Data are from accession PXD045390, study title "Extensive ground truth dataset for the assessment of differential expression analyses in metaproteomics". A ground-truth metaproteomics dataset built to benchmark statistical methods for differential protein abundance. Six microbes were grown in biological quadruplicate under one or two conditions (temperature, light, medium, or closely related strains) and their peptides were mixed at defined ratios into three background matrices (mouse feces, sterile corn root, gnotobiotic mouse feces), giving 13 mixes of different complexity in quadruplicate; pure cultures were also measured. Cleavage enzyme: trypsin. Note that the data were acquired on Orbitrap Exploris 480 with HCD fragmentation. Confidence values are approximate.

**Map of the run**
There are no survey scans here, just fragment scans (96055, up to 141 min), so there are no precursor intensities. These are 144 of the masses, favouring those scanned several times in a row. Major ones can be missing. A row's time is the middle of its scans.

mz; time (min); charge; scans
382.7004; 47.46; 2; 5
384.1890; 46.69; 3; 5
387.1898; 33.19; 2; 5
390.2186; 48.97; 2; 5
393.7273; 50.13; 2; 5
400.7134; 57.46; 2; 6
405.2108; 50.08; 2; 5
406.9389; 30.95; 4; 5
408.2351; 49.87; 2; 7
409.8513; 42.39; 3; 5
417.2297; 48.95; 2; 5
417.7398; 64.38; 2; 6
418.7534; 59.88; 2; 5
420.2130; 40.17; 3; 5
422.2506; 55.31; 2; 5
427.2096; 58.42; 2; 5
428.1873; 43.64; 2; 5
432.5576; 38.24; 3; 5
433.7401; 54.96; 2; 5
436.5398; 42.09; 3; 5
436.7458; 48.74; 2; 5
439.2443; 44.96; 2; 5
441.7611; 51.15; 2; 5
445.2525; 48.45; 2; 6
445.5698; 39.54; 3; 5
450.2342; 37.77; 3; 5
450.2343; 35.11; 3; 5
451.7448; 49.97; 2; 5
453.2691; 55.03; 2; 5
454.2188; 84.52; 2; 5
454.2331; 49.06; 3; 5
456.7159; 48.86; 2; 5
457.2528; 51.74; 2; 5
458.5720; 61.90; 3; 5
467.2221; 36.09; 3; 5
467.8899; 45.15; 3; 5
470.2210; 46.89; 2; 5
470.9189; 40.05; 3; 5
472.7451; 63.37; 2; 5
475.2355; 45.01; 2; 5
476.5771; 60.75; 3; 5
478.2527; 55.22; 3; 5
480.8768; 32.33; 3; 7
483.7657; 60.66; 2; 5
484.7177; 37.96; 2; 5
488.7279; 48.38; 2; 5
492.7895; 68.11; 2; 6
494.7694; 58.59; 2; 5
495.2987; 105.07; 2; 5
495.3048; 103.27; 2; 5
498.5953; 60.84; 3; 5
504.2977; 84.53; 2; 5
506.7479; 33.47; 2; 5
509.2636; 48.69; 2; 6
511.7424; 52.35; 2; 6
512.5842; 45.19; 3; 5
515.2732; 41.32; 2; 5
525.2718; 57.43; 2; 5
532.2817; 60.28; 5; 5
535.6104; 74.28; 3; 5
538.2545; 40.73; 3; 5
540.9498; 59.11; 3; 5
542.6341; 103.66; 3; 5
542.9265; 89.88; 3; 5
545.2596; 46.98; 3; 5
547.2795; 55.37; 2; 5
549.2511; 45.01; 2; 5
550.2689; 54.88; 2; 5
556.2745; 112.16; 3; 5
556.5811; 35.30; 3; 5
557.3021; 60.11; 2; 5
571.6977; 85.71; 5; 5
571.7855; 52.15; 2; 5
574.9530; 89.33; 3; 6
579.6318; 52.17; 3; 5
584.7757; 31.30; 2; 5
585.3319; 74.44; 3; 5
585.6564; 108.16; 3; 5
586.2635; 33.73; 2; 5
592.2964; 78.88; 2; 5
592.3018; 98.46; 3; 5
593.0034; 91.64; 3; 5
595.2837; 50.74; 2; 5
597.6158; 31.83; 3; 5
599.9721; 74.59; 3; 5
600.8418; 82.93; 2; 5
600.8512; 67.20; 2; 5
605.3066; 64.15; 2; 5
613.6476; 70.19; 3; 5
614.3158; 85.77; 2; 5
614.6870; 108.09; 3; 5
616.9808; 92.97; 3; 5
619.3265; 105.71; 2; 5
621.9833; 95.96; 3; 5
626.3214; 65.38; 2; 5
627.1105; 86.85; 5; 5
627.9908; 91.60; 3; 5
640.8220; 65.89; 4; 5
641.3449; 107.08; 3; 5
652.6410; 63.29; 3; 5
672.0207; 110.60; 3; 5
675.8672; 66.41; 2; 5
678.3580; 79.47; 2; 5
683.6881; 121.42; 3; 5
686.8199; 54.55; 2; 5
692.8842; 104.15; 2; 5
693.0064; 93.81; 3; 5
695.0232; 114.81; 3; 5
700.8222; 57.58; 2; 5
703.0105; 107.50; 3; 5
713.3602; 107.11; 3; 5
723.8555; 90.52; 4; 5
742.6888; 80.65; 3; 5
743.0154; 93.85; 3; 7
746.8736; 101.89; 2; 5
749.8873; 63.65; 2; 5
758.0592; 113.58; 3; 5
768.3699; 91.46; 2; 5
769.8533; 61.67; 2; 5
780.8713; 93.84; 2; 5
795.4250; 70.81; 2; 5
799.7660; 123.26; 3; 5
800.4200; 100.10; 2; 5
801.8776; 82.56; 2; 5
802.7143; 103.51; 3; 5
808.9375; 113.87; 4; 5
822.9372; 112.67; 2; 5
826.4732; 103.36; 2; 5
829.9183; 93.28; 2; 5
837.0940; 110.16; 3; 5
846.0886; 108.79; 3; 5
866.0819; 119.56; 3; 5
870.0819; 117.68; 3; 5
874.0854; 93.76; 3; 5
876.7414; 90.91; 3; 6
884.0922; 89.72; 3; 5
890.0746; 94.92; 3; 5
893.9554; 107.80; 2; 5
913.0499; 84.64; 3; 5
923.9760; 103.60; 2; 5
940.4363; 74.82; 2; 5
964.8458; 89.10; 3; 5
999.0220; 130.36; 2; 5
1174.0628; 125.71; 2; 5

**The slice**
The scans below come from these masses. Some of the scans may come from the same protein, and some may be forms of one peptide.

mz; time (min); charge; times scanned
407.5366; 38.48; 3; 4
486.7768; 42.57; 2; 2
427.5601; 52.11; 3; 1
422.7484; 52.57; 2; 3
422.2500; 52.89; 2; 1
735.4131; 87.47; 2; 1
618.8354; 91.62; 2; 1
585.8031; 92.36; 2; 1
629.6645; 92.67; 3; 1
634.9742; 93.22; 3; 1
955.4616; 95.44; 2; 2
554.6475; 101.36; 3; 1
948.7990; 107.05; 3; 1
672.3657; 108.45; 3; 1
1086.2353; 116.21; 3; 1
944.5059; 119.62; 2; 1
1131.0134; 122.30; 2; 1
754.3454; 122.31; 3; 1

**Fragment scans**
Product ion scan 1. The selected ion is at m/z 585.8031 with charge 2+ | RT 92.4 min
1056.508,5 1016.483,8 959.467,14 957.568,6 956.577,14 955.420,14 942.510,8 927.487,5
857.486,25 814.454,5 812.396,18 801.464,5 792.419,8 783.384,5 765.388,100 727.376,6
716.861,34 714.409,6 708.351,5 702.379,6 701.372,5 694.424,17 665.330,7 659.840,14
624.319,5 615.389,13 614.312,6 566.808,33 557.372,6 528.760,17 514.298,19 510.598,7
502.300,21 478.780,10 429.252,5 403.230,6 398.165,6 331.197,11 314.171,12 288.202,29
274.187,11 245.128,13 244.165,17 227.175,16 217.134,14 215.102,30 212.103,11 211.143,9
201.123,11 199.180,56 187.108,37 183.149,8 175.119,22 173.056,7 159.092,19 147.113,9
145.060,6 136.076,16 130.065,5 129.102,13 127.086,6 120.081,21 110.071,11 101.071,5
Interpretation: IPFFTTQMGK with an M+1 precursor, very high, 99%
Peak annotations: 187.108 = y2-NH3, 120.081 = imm F, 812.396 = y7, 528.760 = y9++, 959.467 = y8, 129.102 = y1-H2O, 147.113 = y1, 211.143 = b2, 183.149 = a2, 665.330 = y6, 1056.508 = y9, 101.071 = imm Q

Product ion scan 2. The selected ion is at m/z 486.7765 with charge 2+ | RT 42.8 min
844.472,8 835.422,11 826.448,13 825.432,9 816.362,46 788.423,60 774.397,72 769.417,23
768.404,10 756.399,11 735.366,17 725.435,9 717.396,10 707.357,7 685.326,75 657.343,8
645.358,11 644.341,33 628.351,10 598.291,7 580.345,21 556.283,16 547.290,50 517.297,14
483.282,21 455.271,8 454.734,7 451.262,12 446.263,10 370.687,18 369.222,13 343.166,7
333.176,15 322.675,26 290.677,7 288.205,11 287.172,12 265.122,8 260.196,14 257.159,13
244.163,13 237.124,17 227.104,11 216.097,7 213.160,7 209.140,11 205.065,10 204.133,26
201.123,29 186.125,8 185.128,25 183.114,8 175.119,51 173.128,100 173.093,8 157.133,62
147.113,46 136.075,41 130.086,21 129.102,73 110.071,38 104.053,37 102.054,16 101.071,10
Interpretation: ALADRLEGK, very high, 99%
Peak annotations: 129.102 = y1-H2O, 157.133 = a2, 788.423 = y7, 147.113 = y1, 204.133 = y2, 185.128 = b2, 769.417 = b7, 130.086 = y1-NH3, 102.054 = imm E, 333.176 = y3, 826.448 = b8, 451.262 = y8++, 717.396 = y6, 446.263 = y4, 186.125 = y2-H2O
Apparently also in the isolation window: VQRGDEMPPGVM(+15.99)K (3+), giving 547.290 = y5, 556.283 = b5, 644.341 = y6, 685.326 = b6, 816.362 = b7

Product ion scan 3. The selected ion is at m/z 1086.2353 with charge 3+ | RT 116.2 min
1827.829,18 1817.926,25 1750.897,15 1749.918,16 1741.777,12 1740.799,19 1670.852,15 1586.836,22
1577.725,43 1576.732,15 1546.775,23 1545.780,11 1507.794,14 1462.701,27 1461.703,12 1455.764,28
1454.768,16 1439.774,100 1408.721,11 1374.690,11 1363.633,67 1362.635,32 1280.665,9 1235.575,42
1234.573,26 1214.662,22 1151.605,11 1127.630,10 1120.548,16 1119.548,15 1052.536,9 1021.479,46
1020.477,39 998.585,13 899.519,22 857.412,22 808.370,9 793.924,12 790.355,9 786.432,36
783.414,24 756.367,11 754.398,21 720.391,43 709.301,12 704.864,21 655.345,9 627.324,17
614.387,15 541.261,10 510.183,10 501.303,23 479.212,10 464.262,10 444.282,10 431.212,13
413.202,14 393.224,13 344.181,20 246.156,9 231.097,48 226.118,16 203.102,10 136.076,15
Interpretation: VVHVGYQPATVEQVYFPQSEVIGDIGPSLK, very high, 99%
Peak annotations: 1439.774 = y14, 720.391 = y14++, 786.432 = y8, 1817.926 = b16, 783.414 = b7, 501.303 = y5, 1546.775 = b29-H2O++, 899.519 = y9, 1586.836 = y15, 1214.662 = y12, 704.864 = b13++, 754.398 = b14++, 1749.918 = y16, 226.118 = internal QP, 1670.852 = b15, 136.076 = imm Y, 614.387 = y6, 1507.794 = b14, 998.585 = y10, 793.924 = y15++, 1374.690 = y25-NH3++, 1408.721 = b13, 541.261 = internal PQSEV, 444.282 = y4, 1127.630 = y11, 1280.665 = b12
Apparently also in the isolation window: TELSYDVQDVYTEYAFAR (2+), giving 231.097 = b2, 246.156 = y2, 344.181 = b3, 393.224 = y3, 431.212 = b4, 464.262 = y4, 627.324 = y5, 709.301 = b6, 756.367 = y6, 808.370 = b7, 857.412 = y7, 1020.477 = y8, 1119.548 = y9, 1234.573 = y10, 1362.635 = y11, 1461.703 = y12, 1576.732 = y13

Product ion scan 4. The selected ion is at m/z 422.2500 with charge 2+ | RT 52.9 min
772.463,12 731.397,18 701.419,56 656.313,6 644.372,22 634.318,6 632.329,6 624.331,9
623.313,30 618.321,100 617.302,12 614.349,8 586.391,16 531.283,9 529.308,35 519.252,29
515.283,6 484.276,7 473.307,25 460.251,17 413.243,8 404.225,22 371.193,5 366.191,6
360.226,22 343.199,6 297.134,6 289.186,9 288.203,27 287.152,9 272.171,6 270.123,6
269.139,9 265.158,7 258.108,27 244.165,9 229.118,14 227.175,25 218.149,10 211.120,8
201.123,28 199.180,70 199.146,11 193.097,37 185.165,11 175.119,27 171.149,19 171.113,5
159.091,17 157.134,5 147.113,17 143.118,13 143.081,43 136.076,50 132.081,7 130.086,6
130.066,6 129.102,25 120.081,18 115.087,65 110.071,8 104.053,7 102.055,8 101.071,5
Interpretation: AADLIAAAK, very high, 99%
Peak annotations: 115.087 = a2, 701.419 = y7, 143.081 = b2, 201.123 = y2-NH3, 258.108 = b3, 129.102 = y1-H2O, 473.307 = y5, 360.226 = y4, 147.113 = y1, 586.391 = y6, 772.463 = y8, 218.149 = y2, 289.186 = y3, 413.243 = parent-H2O++, 484.276 = b5, 130.086 = y1-NH3, 343.199 = y4-NH3, 371.193 = b4

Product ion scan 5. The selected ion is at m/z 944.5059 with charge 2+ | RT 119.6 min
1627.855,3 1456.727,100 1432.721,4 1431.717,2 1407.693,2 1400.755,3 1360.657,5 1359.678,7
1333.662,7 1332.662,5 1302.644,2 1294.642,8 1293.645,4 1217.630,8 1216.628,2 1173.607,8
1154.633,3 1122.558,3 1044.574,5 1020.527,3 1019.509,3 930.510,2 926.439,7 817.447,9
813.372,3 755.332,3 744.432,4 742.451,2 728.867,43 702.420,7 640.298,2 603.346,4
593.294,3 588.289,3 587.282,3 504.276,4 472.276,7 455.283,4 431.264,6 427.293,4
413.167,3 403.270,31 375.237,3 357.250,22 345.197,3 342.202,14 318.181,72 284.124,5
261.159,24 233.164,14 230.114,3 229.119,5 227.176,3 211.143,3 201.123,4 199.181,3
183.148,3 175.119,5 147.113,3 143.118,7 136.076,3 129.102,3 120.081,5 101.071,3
Interpretation: IFGIPGEENLDVVESIR with an M+1 precursor, high, 90%
Peak annotations: 1456.727 = y13, 318.181 = b3, 728.867 = y13++, 403.270 = a4, 261.159 = b2, 233.164 = a2, 817.447 = y7, 1173.607 = y10, 702.420 = y6, 1359.678 = y12, 431.264 = b4, 1044.574 = y9, 175.119 = y1, 120.081 = imm F, 284.124 = internal PGE, 229.119 = internal LD, 504.276 = y4, 201.123 = internal SI, 603.346 = y5, 183.148 = internal IP-CO, 413.167 = internal PGEE, 211.143 = internal IP, 375.237 = y3, 640.298 = internal PGEENL, 1302.644 = y11, 930.510 = y8

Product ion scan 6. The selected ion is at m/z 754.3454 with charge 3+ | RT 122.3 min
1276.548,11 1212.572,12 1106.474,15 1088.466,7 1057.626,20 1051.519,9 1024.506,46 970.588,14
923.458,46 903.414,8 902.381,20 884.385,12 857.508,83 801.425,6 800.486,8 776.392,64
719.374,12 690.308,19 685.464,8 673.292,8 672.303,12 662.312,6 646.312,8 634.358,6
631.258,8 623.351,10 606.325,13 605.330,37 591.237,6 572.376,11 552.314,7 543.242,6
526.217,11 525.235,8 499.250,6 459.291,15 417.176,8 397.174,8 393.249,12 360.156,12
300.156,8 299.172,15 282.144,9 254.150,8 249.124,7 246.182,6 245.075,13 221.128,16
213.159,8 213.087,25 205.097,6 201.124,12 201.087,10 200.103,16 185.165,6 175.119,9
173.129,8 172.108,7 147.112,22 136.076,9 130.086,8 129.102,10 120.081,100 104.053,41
Interpretation: QAVDEFPDFGMTFGNPDFVK, very high, 99%
Peak annotations: 120.081 = imm F, 776.392 = y7, 1024.506 = y9, 923.458 = y8, 104.053 = imm M, 605.330 = y5, 213.087 = internal PD, 147.112 = y1, 902.381 = b8, 690.308 = b6, 200.103 = b2, 221.128 = internal TF-CO, 1106.474 = b10, 299.172 = b3, 245.075 = internal DE, 884.385 = b8-H2O, 672.303 = b6-H2O, 719.374 = y6, 393.249 = y3, 360.156 = internal FPD, 1212.572 = y11, 526.217 = b5-NH3, 129.102 = y1-H2O, 282.144 = b3-NH3, 130.086 = y1-NH3, 525.235 = b5-H2O, 417.176 = internal PDFG, 673.292 = b6-NH3, 397.174 = b4-NH3, 1088.466 = b10-H2O, 172.108 = a2, 249.124 = internal TF, 205.097 = internal FG, 246.182 = y2, 662.312 = a6, 543.242 = b5

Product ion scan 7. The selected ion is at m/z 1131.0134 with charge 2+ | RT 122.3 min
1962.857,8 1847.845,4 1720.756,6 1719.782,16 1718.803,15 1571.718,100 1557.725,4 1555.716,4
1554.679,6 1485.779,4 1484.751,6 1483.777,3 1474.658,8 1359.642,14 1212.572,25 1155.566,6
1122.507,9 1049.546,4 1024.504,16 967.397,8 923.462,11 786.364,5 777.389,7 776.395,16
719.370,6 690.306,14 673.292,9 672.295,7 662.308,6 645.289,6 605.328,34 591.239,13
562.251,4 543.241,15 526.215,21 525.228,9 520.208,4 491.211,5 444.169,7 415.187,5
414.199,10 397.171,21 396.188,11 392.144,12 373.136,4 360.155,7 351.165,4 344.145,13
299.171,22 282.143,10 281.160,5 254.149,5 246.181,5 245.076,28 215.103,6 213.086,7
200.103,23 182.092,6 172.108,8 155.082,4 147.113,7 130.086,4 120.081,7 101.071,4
Same neutral mass as scan 6, at another charge and at about the same time. Recurring here: scan 6's y1, y2, y5, y6, y7, y8, y9 and y11.
Interpretation: QAVDEFPDFGMTFGNPDFVK, very high, 99%
Peak annotations: 1571.718 = y14, 605.328 = y5, 245.076 = internal DE, 1212.572 = y11, 200.103 = b2, 299.171 = b3, 397.171 = b4-NH3, 526.215 = b5-NH3, 776.395 = y7, 1024.504 = y9, 543.241 = b5, 1718.803 = y15, 1359.642 = y12, 690.306 = b6, 344.145 = internal VDE, 392.144 = internal DEF, 396.188 = b4-H2O, 923.462 = y8, 414.199 = b4, 282.143 = b3-NH3, 1122.507 = parent-NH3++, 673.292 = b6-NH3, 525.228 = b5-H2O, 1962.857 = y17, 1474.658 = y13, 172.108 = a2, 672.295 = b6-H2O, 147.113 = y1, 213.086 = internal PD, 360.155 = internal FPD, 120.081 = imm F, 1554.679 = y14-NH3, 719.370 = y6, 215.103 = internal VD, 182.092 = b2-H2O, 786.364 = y14++, 281.160 = b3-H2O, 491.211 = internal VDEF, 246.181 = y2, 1847.845 = y16, 130.086 = y1-NH3, 101.071 = a1

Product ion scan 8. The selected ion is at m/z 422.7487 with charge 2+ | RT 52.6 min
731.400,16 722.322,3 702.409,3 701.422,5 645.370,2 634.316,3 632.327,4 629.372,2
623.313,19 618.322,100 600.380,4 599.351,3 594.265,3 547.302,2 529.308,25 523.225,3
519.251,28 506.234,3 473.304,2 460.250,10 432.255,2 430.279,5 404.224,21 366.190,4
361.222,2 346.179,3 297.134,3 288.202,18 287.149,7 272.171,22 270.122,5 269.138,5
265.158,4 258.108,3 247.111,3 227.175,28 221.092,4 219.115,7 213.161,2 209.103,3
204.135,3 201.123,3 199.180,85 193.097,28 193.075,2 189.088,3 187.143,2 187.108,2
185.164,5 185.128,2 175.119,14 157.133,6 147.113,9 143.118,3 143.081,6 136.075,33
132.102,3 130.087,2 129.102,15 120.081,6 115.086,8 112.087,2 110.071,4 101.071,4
Interpretation: LIVDAASR, moderate, 80% or anything else, very low, 20%
Peak annotations: 618.322 = y6, 199.180 = a2, 227.175 = b2, 519.251 = y5, 404.224 = y4, 731.400 = y7, 175.119 = y1, 115.086 = internal AA-CO, 143.081 = internal AA, 185.164 = internal IV-CO, 258.108 = internal DAA, 213.161 = internal IV, 112.087 = imm R-NH3

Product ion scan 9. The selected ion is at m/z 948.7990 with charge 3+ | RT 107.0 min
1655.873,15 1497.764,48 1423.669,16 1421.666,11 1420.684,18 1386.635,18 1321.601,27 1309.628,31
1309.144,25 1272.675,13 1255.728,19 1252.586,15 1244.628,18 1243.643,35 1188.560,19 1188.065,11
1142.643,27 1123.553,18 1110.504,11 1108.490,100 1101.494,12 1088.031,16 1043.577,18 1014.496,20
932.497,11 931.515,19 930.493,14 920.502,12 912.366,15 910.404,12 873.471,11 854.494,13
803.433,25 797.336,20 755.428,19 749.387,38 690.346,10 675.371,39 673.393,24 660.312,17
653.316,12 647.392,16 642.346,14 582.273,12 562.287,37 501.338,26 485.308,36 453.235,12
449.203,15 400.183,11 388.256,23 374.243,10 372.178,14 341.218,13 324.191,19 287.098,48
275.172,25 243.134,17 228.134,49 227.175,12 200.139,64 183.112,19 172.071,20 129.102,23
Interpretation: QVLEEAFSGGGVHLVNVPVDYSENER, high, 90%
Peak annotations: 1108.490 = y9, 200.139 = a2, 228.134 = b2, 1321.601 = y11, 1309.144 = y24++, 1014.496 = y19++, 797.336 = y6, 172.071 = internal GGG, 1188.560 = y22++ isotope, 324.191 = b3-NH3, 1420.684 = y12, 1123.553 = y21++, 1088.031 = y20++, 1252.586 = y23++, 912.366 = y7, 372.178 = internal LEE, 341.218 = b3, 653.316 = b6-NH3, 453.235 = b4-NH3, 582.273 = b5-NH3, 1188.065 = y22++
Apparently also in the isolation window: IKADDVIVIDNLVAAEAK (2+), giving 642.346 = b6, 755.428 = b7, 854.494 = b8, 930.493 = y9, 1043.577 = y10, 1142.643 = y11, 1255.728 = y12, 1655.873 = y16

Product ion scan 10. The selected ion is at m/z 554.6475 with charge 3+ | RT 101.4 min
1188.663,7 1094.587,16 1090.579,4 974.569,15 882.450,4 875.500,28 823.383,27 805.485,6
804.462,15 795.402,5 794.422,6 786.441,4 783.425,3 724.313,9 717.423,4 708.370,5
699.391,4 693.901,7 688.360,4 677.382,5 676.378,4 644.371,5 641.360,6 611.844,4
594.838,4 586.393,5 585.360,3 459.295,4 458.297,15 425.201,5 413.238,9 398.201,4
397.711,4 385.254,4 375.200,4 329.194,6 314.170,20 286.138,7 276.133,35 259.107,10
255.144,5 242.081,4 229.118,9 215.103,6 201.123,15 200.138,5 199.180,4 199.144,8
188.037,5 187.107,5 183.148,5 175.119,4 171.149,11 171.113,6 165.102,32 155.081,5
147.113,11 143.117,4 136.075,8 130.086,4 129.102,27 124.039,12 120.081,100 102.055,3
Interpretation: FQVVDVVASMKPLTK, very high, 99%
Peak annotations: 120.081 = imm F, 276.133 = b2, 875.500 = y8, 129.102 = y1-H2O, 314.170 = internal VVD, 458.297 = y4, 804.462 = y7, 974.569 = y9, 147.113 = y1, 171.149 = internal VV-CO, 259.107 = b2-NH3, 413.238 = internal VVDV, 199.144 = internal VV, 693.901 = y13++, 1188.663 = y11, 171.113 = internal VA, 215.103 = internal VD, 187.107 = internal VD-CO, 586.393 = y5, 644.371 = y12++, 375.200 = b3, 130.086 = y1-NH3, 717.423 = y6, 143.117 = internal VA-CO, 594.838 = y11++, 688.360 = b6

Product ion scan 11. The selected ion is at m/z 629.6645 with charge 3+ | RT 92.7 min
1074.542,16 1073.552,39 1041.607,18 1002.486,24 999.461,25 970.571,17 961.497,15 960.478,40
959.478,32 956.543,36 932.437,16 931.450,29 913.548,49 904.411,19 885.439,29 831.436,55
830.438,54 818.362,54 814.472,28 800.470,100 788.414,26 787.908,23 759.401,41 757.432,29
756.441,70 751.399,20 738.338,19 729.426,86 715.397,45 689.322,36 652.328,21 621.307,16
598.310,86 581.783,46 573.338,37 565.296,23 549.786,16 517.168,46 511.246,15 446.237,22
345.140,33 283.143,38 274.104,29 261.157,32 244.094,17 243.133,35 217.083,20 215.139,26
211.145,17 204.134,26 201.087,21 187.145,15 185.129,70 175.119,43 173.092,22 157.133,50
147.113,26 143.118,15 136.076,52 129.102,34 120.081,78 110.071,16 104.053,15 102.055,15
Interpretation: TKGSDLLVAAIENEGVDR, low, 45% or TKGSDLLVAALENEGVDR, low, 45%
Peak annotations, taking the likeliest candidate: 818.362 = y7, 715.397 = b7, 175.119 = y1, 956.543 = b10, 689.322 = y6, 931.450 = y8, 814.472 = b8, 1002.486 = y9, 446.237 = y4, 102.055 = imm E

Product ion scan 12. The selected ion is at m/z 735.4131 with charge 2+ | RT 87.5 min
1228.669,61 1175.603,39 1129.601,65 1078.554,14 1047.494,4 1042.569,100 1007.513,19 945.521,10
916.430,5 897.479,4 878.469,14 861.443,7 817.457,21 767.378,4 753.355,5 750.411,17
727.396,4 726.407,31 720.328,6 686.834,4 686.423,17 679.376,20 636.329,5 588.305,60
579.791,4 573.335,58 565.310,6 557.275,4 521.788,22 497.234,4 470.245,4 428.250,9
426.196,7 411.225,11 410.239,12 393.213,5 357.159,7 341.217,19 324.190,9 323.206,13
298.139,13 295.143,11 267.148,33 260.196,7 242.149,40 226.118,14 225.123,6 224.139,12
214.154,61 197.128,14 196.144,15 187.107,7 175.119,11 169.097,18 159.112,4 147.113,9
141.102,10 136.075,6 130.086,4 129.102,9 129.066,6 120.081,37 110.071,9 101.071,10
Interpretation: QIVSPQMIPTTVR, very high, 99%
Peak annotations: 1042.569 = y9, 1129.601 = y10, 214.154 = a2, 1228.669 = y11, 573.335 = y5, 242.149 = b2, 726.407 = parent-H2O++, 521.788 = y9++, 817.457 = y7, 341.217 = b3, 169.097 = internal VS-H2O, 686.423 = y6, 226.118 = internal PQ, 1078.554 = b10-NH3, 323.206 = b3-H2O, 224.139 = b2-H2O, 410.239 = b4-H2O, 411.225 = b4-NH3, 175.119 = y1, 101.071 = a1, 945.521 = y8, 428.250 = b4, 324.190 = b3-NH3, 187.107 = internal VS, 357.159 = internal PQM, 225.123 = b2-NH3, 636.329 = b6-NH3, 897.479 = b8, 470.245 = internal PQMI, 767.378 = b7-NH3, 159.112 = internal VS-CO
Apparently also in the isolation window: FFPAEQAGGAAYLK (2+), giving 147.113 = y1, 260.196 = y2, 295.143 = b2, 679.376 = y7, 750.411 = y8, 878.469 = y9, 1007.513 = y10, 1047.494 = b11, 1175.603 = y12

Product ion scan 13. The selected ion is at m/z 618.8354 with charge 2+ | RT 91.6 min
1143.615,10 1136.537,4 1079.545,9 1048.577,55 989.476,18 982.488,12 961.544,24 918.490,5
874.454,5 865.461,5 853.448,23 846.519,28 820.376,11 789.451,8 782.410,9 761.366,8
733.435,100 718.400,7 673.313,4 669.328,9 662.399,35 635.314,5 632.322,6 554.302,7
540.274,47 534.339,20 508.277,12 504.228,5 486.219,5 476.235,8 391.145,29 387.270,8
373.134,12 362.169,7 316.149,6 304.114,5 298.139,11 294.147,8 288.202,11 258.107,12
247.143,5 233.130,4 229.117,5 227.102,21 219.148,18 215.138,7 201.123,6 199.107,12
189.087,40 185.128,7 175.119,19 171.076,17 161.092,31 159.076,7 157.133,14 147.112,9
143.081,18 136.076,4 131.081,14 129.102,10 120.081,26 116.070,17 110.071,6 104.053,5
Interpretation: STSDIAQFVIR, very high, 99%
Peak annotations: 733.435 = y6, 1048.577 = y9, 189.087 = b2, 662.399 = y5, 161.092 = a2, 391.145 = b4, 846.519 = y7, 120.081 = imm F, 961.544 = y8, 534.339 = y4, 175.119 = y1, 219.148 = internal FV-CO, 171.076 = b2-H2O, 157.133 = internal IA-CO, 258.107 = b3-H2O, 373.134 = b4-H2O, 298.139 = internal SDI-H2O, 288.202 = y2, 387.270 = y3, 476.235 = a5, 185.128 = internal IA, 201.123 = internal DI-CO, 316.149 = internal SDI, 504.228 = b5, 247.143 = internal FV, 486.219 = b5-H2O, 304.114 = internal TSD, 229.117 = internal DI
Apparently also in the isolation window: SAPEALDFIM(+15.99)K (2+), giving 147.112 = y1, 159.076 = b2, 294.147 = y2, 554.302 = y4, 669.328 = y5, 782.410 = y6, 853.448 = y7, 982.488 = y8, 1079.545 = y9

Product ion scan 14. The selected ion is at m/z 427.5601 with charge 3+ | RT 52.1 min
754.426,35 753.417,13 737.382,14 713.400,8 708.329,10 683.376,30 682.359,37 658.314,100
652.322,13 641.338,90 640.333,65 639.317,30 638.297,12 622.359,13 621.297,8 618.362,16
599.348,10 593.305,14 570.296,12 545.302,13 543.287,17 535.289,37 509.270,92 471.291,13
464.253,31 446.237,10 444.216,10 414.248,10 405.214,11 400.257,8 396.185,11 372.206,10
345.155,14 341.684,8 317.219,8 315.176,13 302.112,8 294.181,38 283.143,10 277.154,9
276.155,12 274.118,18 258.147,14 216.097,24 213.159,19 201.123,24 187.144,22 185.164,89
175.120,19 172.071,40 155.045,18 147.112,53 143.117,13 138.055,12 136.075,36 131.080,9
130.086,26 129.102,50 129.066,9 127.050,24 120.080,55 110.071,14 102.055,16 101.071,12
Interpretation: GTRVEDISQFK with an M+1 precursor, very high, 99%
Peak annotations: 658.314 = b6, 509.270 = y4, 640.333 = parent++, 120.080 = imm F, 147.112 = y1, 129.102 = y1-H2O, 294.181 = y2, 130.086 = y1-NH3, 543.287 = b5, 102.055 = imm E, 737.382 = y6, 315.176 = b3, 622.359 = y5, 101.071 = imm Q, 405.214 = y3-NH3, 414.248 = b4, 131.080 = a2, 277.154 = y2-NH3

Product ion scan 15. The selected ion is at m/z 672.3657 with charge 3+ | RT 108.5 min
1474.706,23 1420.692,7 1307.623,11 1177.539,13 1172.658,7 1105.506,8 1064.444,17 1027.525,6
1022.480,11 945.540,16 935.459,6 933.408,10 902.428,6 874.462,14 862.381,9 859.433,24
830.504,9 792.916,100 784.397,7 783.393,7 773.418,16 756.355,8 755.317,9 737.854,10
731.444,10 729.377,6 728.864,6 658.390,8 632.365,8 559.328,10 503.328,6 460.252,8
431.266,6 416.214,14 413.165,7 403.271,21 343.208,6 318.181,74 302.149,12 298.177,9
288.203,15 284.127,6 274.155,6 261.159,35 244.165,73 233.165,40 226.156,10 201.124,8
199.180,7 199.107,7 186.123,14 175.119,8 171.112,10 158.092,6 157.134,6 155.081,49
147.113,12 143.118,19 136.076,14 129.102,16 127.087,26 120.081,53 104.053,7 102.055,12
Interpretation: IFGIPGEENLDVVESIRK, very high, 99%
Peak annotations: 792.916 = y14++, 318.181 = b3, 120.081 = imm F, 233.165 = a2, 261.159 = b2, 403.271 = a4, 129.102 = y1-H2O, 945.540 = y8, 147.113 = y1, 102.055 = imm E, 731.444 = y6, 830.504 = y7, 632.365 = y5, 413.165 = internal PGEE, 1172.658 = y10, 784.397 = y14-NH3++, 503.328 = y4, 431.266 = b4

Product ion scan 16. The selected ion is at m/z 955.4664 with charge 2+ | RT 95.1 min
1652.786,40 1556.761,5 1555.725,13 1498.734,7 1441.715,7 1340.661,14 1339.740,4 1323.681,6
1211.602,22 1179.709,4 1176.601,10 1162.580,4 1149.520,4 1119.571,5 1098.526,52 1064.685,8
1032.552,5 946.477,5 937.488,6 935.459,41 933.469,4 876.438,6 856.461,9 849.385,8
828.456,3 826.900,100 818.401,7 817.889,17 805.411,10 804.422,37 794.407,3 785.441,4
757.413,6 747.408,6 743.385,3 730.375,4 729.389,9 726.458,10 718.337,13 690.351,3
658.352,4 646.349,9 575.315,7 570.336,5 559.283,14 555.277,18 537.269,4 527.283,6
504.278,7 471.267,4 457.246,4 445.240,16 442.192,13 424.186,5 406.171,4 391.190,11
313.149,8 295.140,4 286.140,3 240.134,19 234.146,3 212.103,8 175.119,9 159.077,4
Interpretation: GTVPGGTELYMGTAALSER, very high, 98%
Peak annotations: 826.900 = y16++, 1098.526 = y10, 935.459 = y9, 1652.786 = y16, 804.422 = y8, 1211.602 = y11, 240.134 = b3-H2O, 555.277 = internal PGGTEL, 817.889 = y16-H2O++, 1340.661 = y12, 442.192 = internal PGGTE, 1555.725 = y15, 391.190 = y3, 175.119 = y1, 646.349 = y6, 729.389 = y7-H2O, 313.149 = internal PGGT, 212.103 = internal PGG, 1498.734 = y14, 818.401 = y16-NH3++, 575.315 = y5, 504.278 = y4, 1441.715 = y13, 876.438 = y17++, 747.408 = y7, 946.477 = parent-H2O++, 159.077 = b2, 730.375 = y7-NH3, 794.407 = b9-H2O

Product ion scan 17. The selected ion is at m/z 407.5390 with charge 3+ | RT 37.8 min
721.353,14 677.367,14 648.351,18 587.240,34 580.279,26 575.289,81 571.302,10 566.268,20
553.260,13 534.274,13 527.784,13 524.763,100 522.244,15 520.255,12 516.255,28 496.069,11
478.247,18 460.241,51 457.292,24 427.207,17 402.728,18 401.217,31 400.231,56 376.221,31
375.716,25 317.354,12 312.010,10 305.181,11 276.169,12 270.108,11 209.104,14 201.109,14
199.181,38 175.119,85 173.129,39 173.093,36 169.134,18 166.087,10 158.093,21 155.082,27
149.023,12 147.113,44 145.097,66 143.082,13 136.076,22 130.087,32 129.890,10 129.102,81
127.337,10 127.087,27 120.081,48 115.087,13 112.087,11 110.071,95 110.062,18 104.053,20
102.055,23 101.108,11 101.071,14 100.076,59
Interpretation: ATEDRFTPQR, very high, 99%
Peak annotations: 524.763 = y8++, 175.119 = y1, 575.289 = y9++, 145.097 = a2, 400.231 = y3, 460.241 = y7++, 120.081 = imm F, 173.093 = b2, 516.255 = y8-NH3++, 155.082 = b2-H2O, 102.055 = imm E, 158.093 = y1-NH3, 648.351 = y5, 402.728 = y6++, 101.071 = imm Q, 520.255 = internal DRFT, 112.087 = imm R-NH3

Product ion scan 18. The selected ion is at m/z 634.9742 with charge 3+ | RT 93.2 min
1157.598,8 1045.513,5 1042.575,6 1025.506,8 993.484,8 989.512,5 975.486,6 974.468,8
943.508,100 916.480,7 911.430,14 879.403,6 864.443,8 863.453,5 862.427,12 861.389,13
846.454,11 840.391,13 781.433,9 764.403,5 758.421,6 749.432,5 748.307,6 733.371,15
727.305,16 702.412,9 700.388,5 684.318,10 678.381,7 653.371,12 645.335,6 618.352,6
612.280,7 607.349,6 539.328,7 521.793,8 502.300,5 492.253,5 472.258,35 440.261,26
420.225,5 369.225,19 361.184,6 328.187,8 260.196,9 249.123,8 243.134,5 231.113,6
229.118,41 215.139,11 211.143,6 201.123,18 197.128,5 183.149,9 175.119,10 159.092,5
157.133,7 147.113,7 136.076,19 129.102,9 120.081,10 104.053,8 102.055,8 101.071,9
Interpretation: EVMPHDGILALDNGMYK, high, 90%
Peak annotations: 229.118 = b2, 136.076 = imm Y, 201.123 = a2, 727.305 = y6, 911.430 = y8, 861.389 = b8-H2O, 840.391 = y7, 129.102 = y1-H2O, 974.468 = b9-H2O, 104.053 = imm M, 102.055 = a1, 147.113 = y1, 612.280 = y5, 879.403 = b8, 748.307 = b7-H2O, 1045.513 = b10-H2O
Apparently also in the isolation window: IDVPIDSGVDLK (2+), giving 260.196 = y2, 328.187 = b3, 733.371 = y7, 846.454 = y8, 943.508 = y9, 1042.575 = y10, 1157.598 = y11

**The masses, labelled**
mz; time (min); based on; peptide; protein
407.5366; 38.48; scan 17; ATEDRFTPQR; budB
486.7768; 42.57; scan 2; ALADRLEGK; budB
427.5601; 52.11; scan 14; GTRVEDISQFK with an M+1 precursor; budB
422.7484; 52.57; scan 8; LIVDAASR (uncertain); gor, if the peptide is right
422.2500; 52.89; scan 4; AADLIAAAK; budB
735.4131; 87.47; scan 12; QIVSPQMIPTTVR; budB
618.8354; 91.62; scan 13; STSDIAQFVIR; budB
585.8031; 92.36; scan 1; IPFFTTQMGK with an M+1 precursor; budB
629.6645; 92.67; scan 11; TKGSDLLVAAIENEGVDR (I or L uncertain); budB
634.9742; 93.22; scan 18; EVMPHDGILALDNGMYK; budB
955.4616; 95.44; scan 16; GTVPGGTELYMGTAALSER; budB
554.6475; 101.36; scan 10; FQVVDVVASMKPLTK; budB
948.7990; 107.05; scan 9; QVLEEAFSGGGVHLVNVPVDYSENER; budB
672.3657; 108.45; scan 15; IFGIPGEENLDVVESIRK; budB
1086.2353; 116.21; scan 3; VVHVGYQPATVEQVYFPQSEVIGDIGPSLK; budB
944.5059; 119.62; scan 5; IFGIPGEENLDVVESIR with an M+1 precursor; budB
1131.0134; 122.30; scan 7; QAVDEFPDFGMTFGNPDFVK; budB
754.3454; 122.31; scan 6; QAVDEFPDFGMTFGNPDFVK; budB

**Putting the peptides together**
- Scans 1, 2, 3, 4, 5, 6, 7, 9, 10, 11, 12, 13, 14, 15, 16, 17 and 18: 16 peptides of Acetolactate synthase (budB, Q1M4I8, Rhizobium johnstonii). These scans cover residues 2-37, 110-124, 128-140, 191-199, 214-224, 227-255, 290-328, 350-359, 366-382, 468-487 and 496-532 of its 548 residues.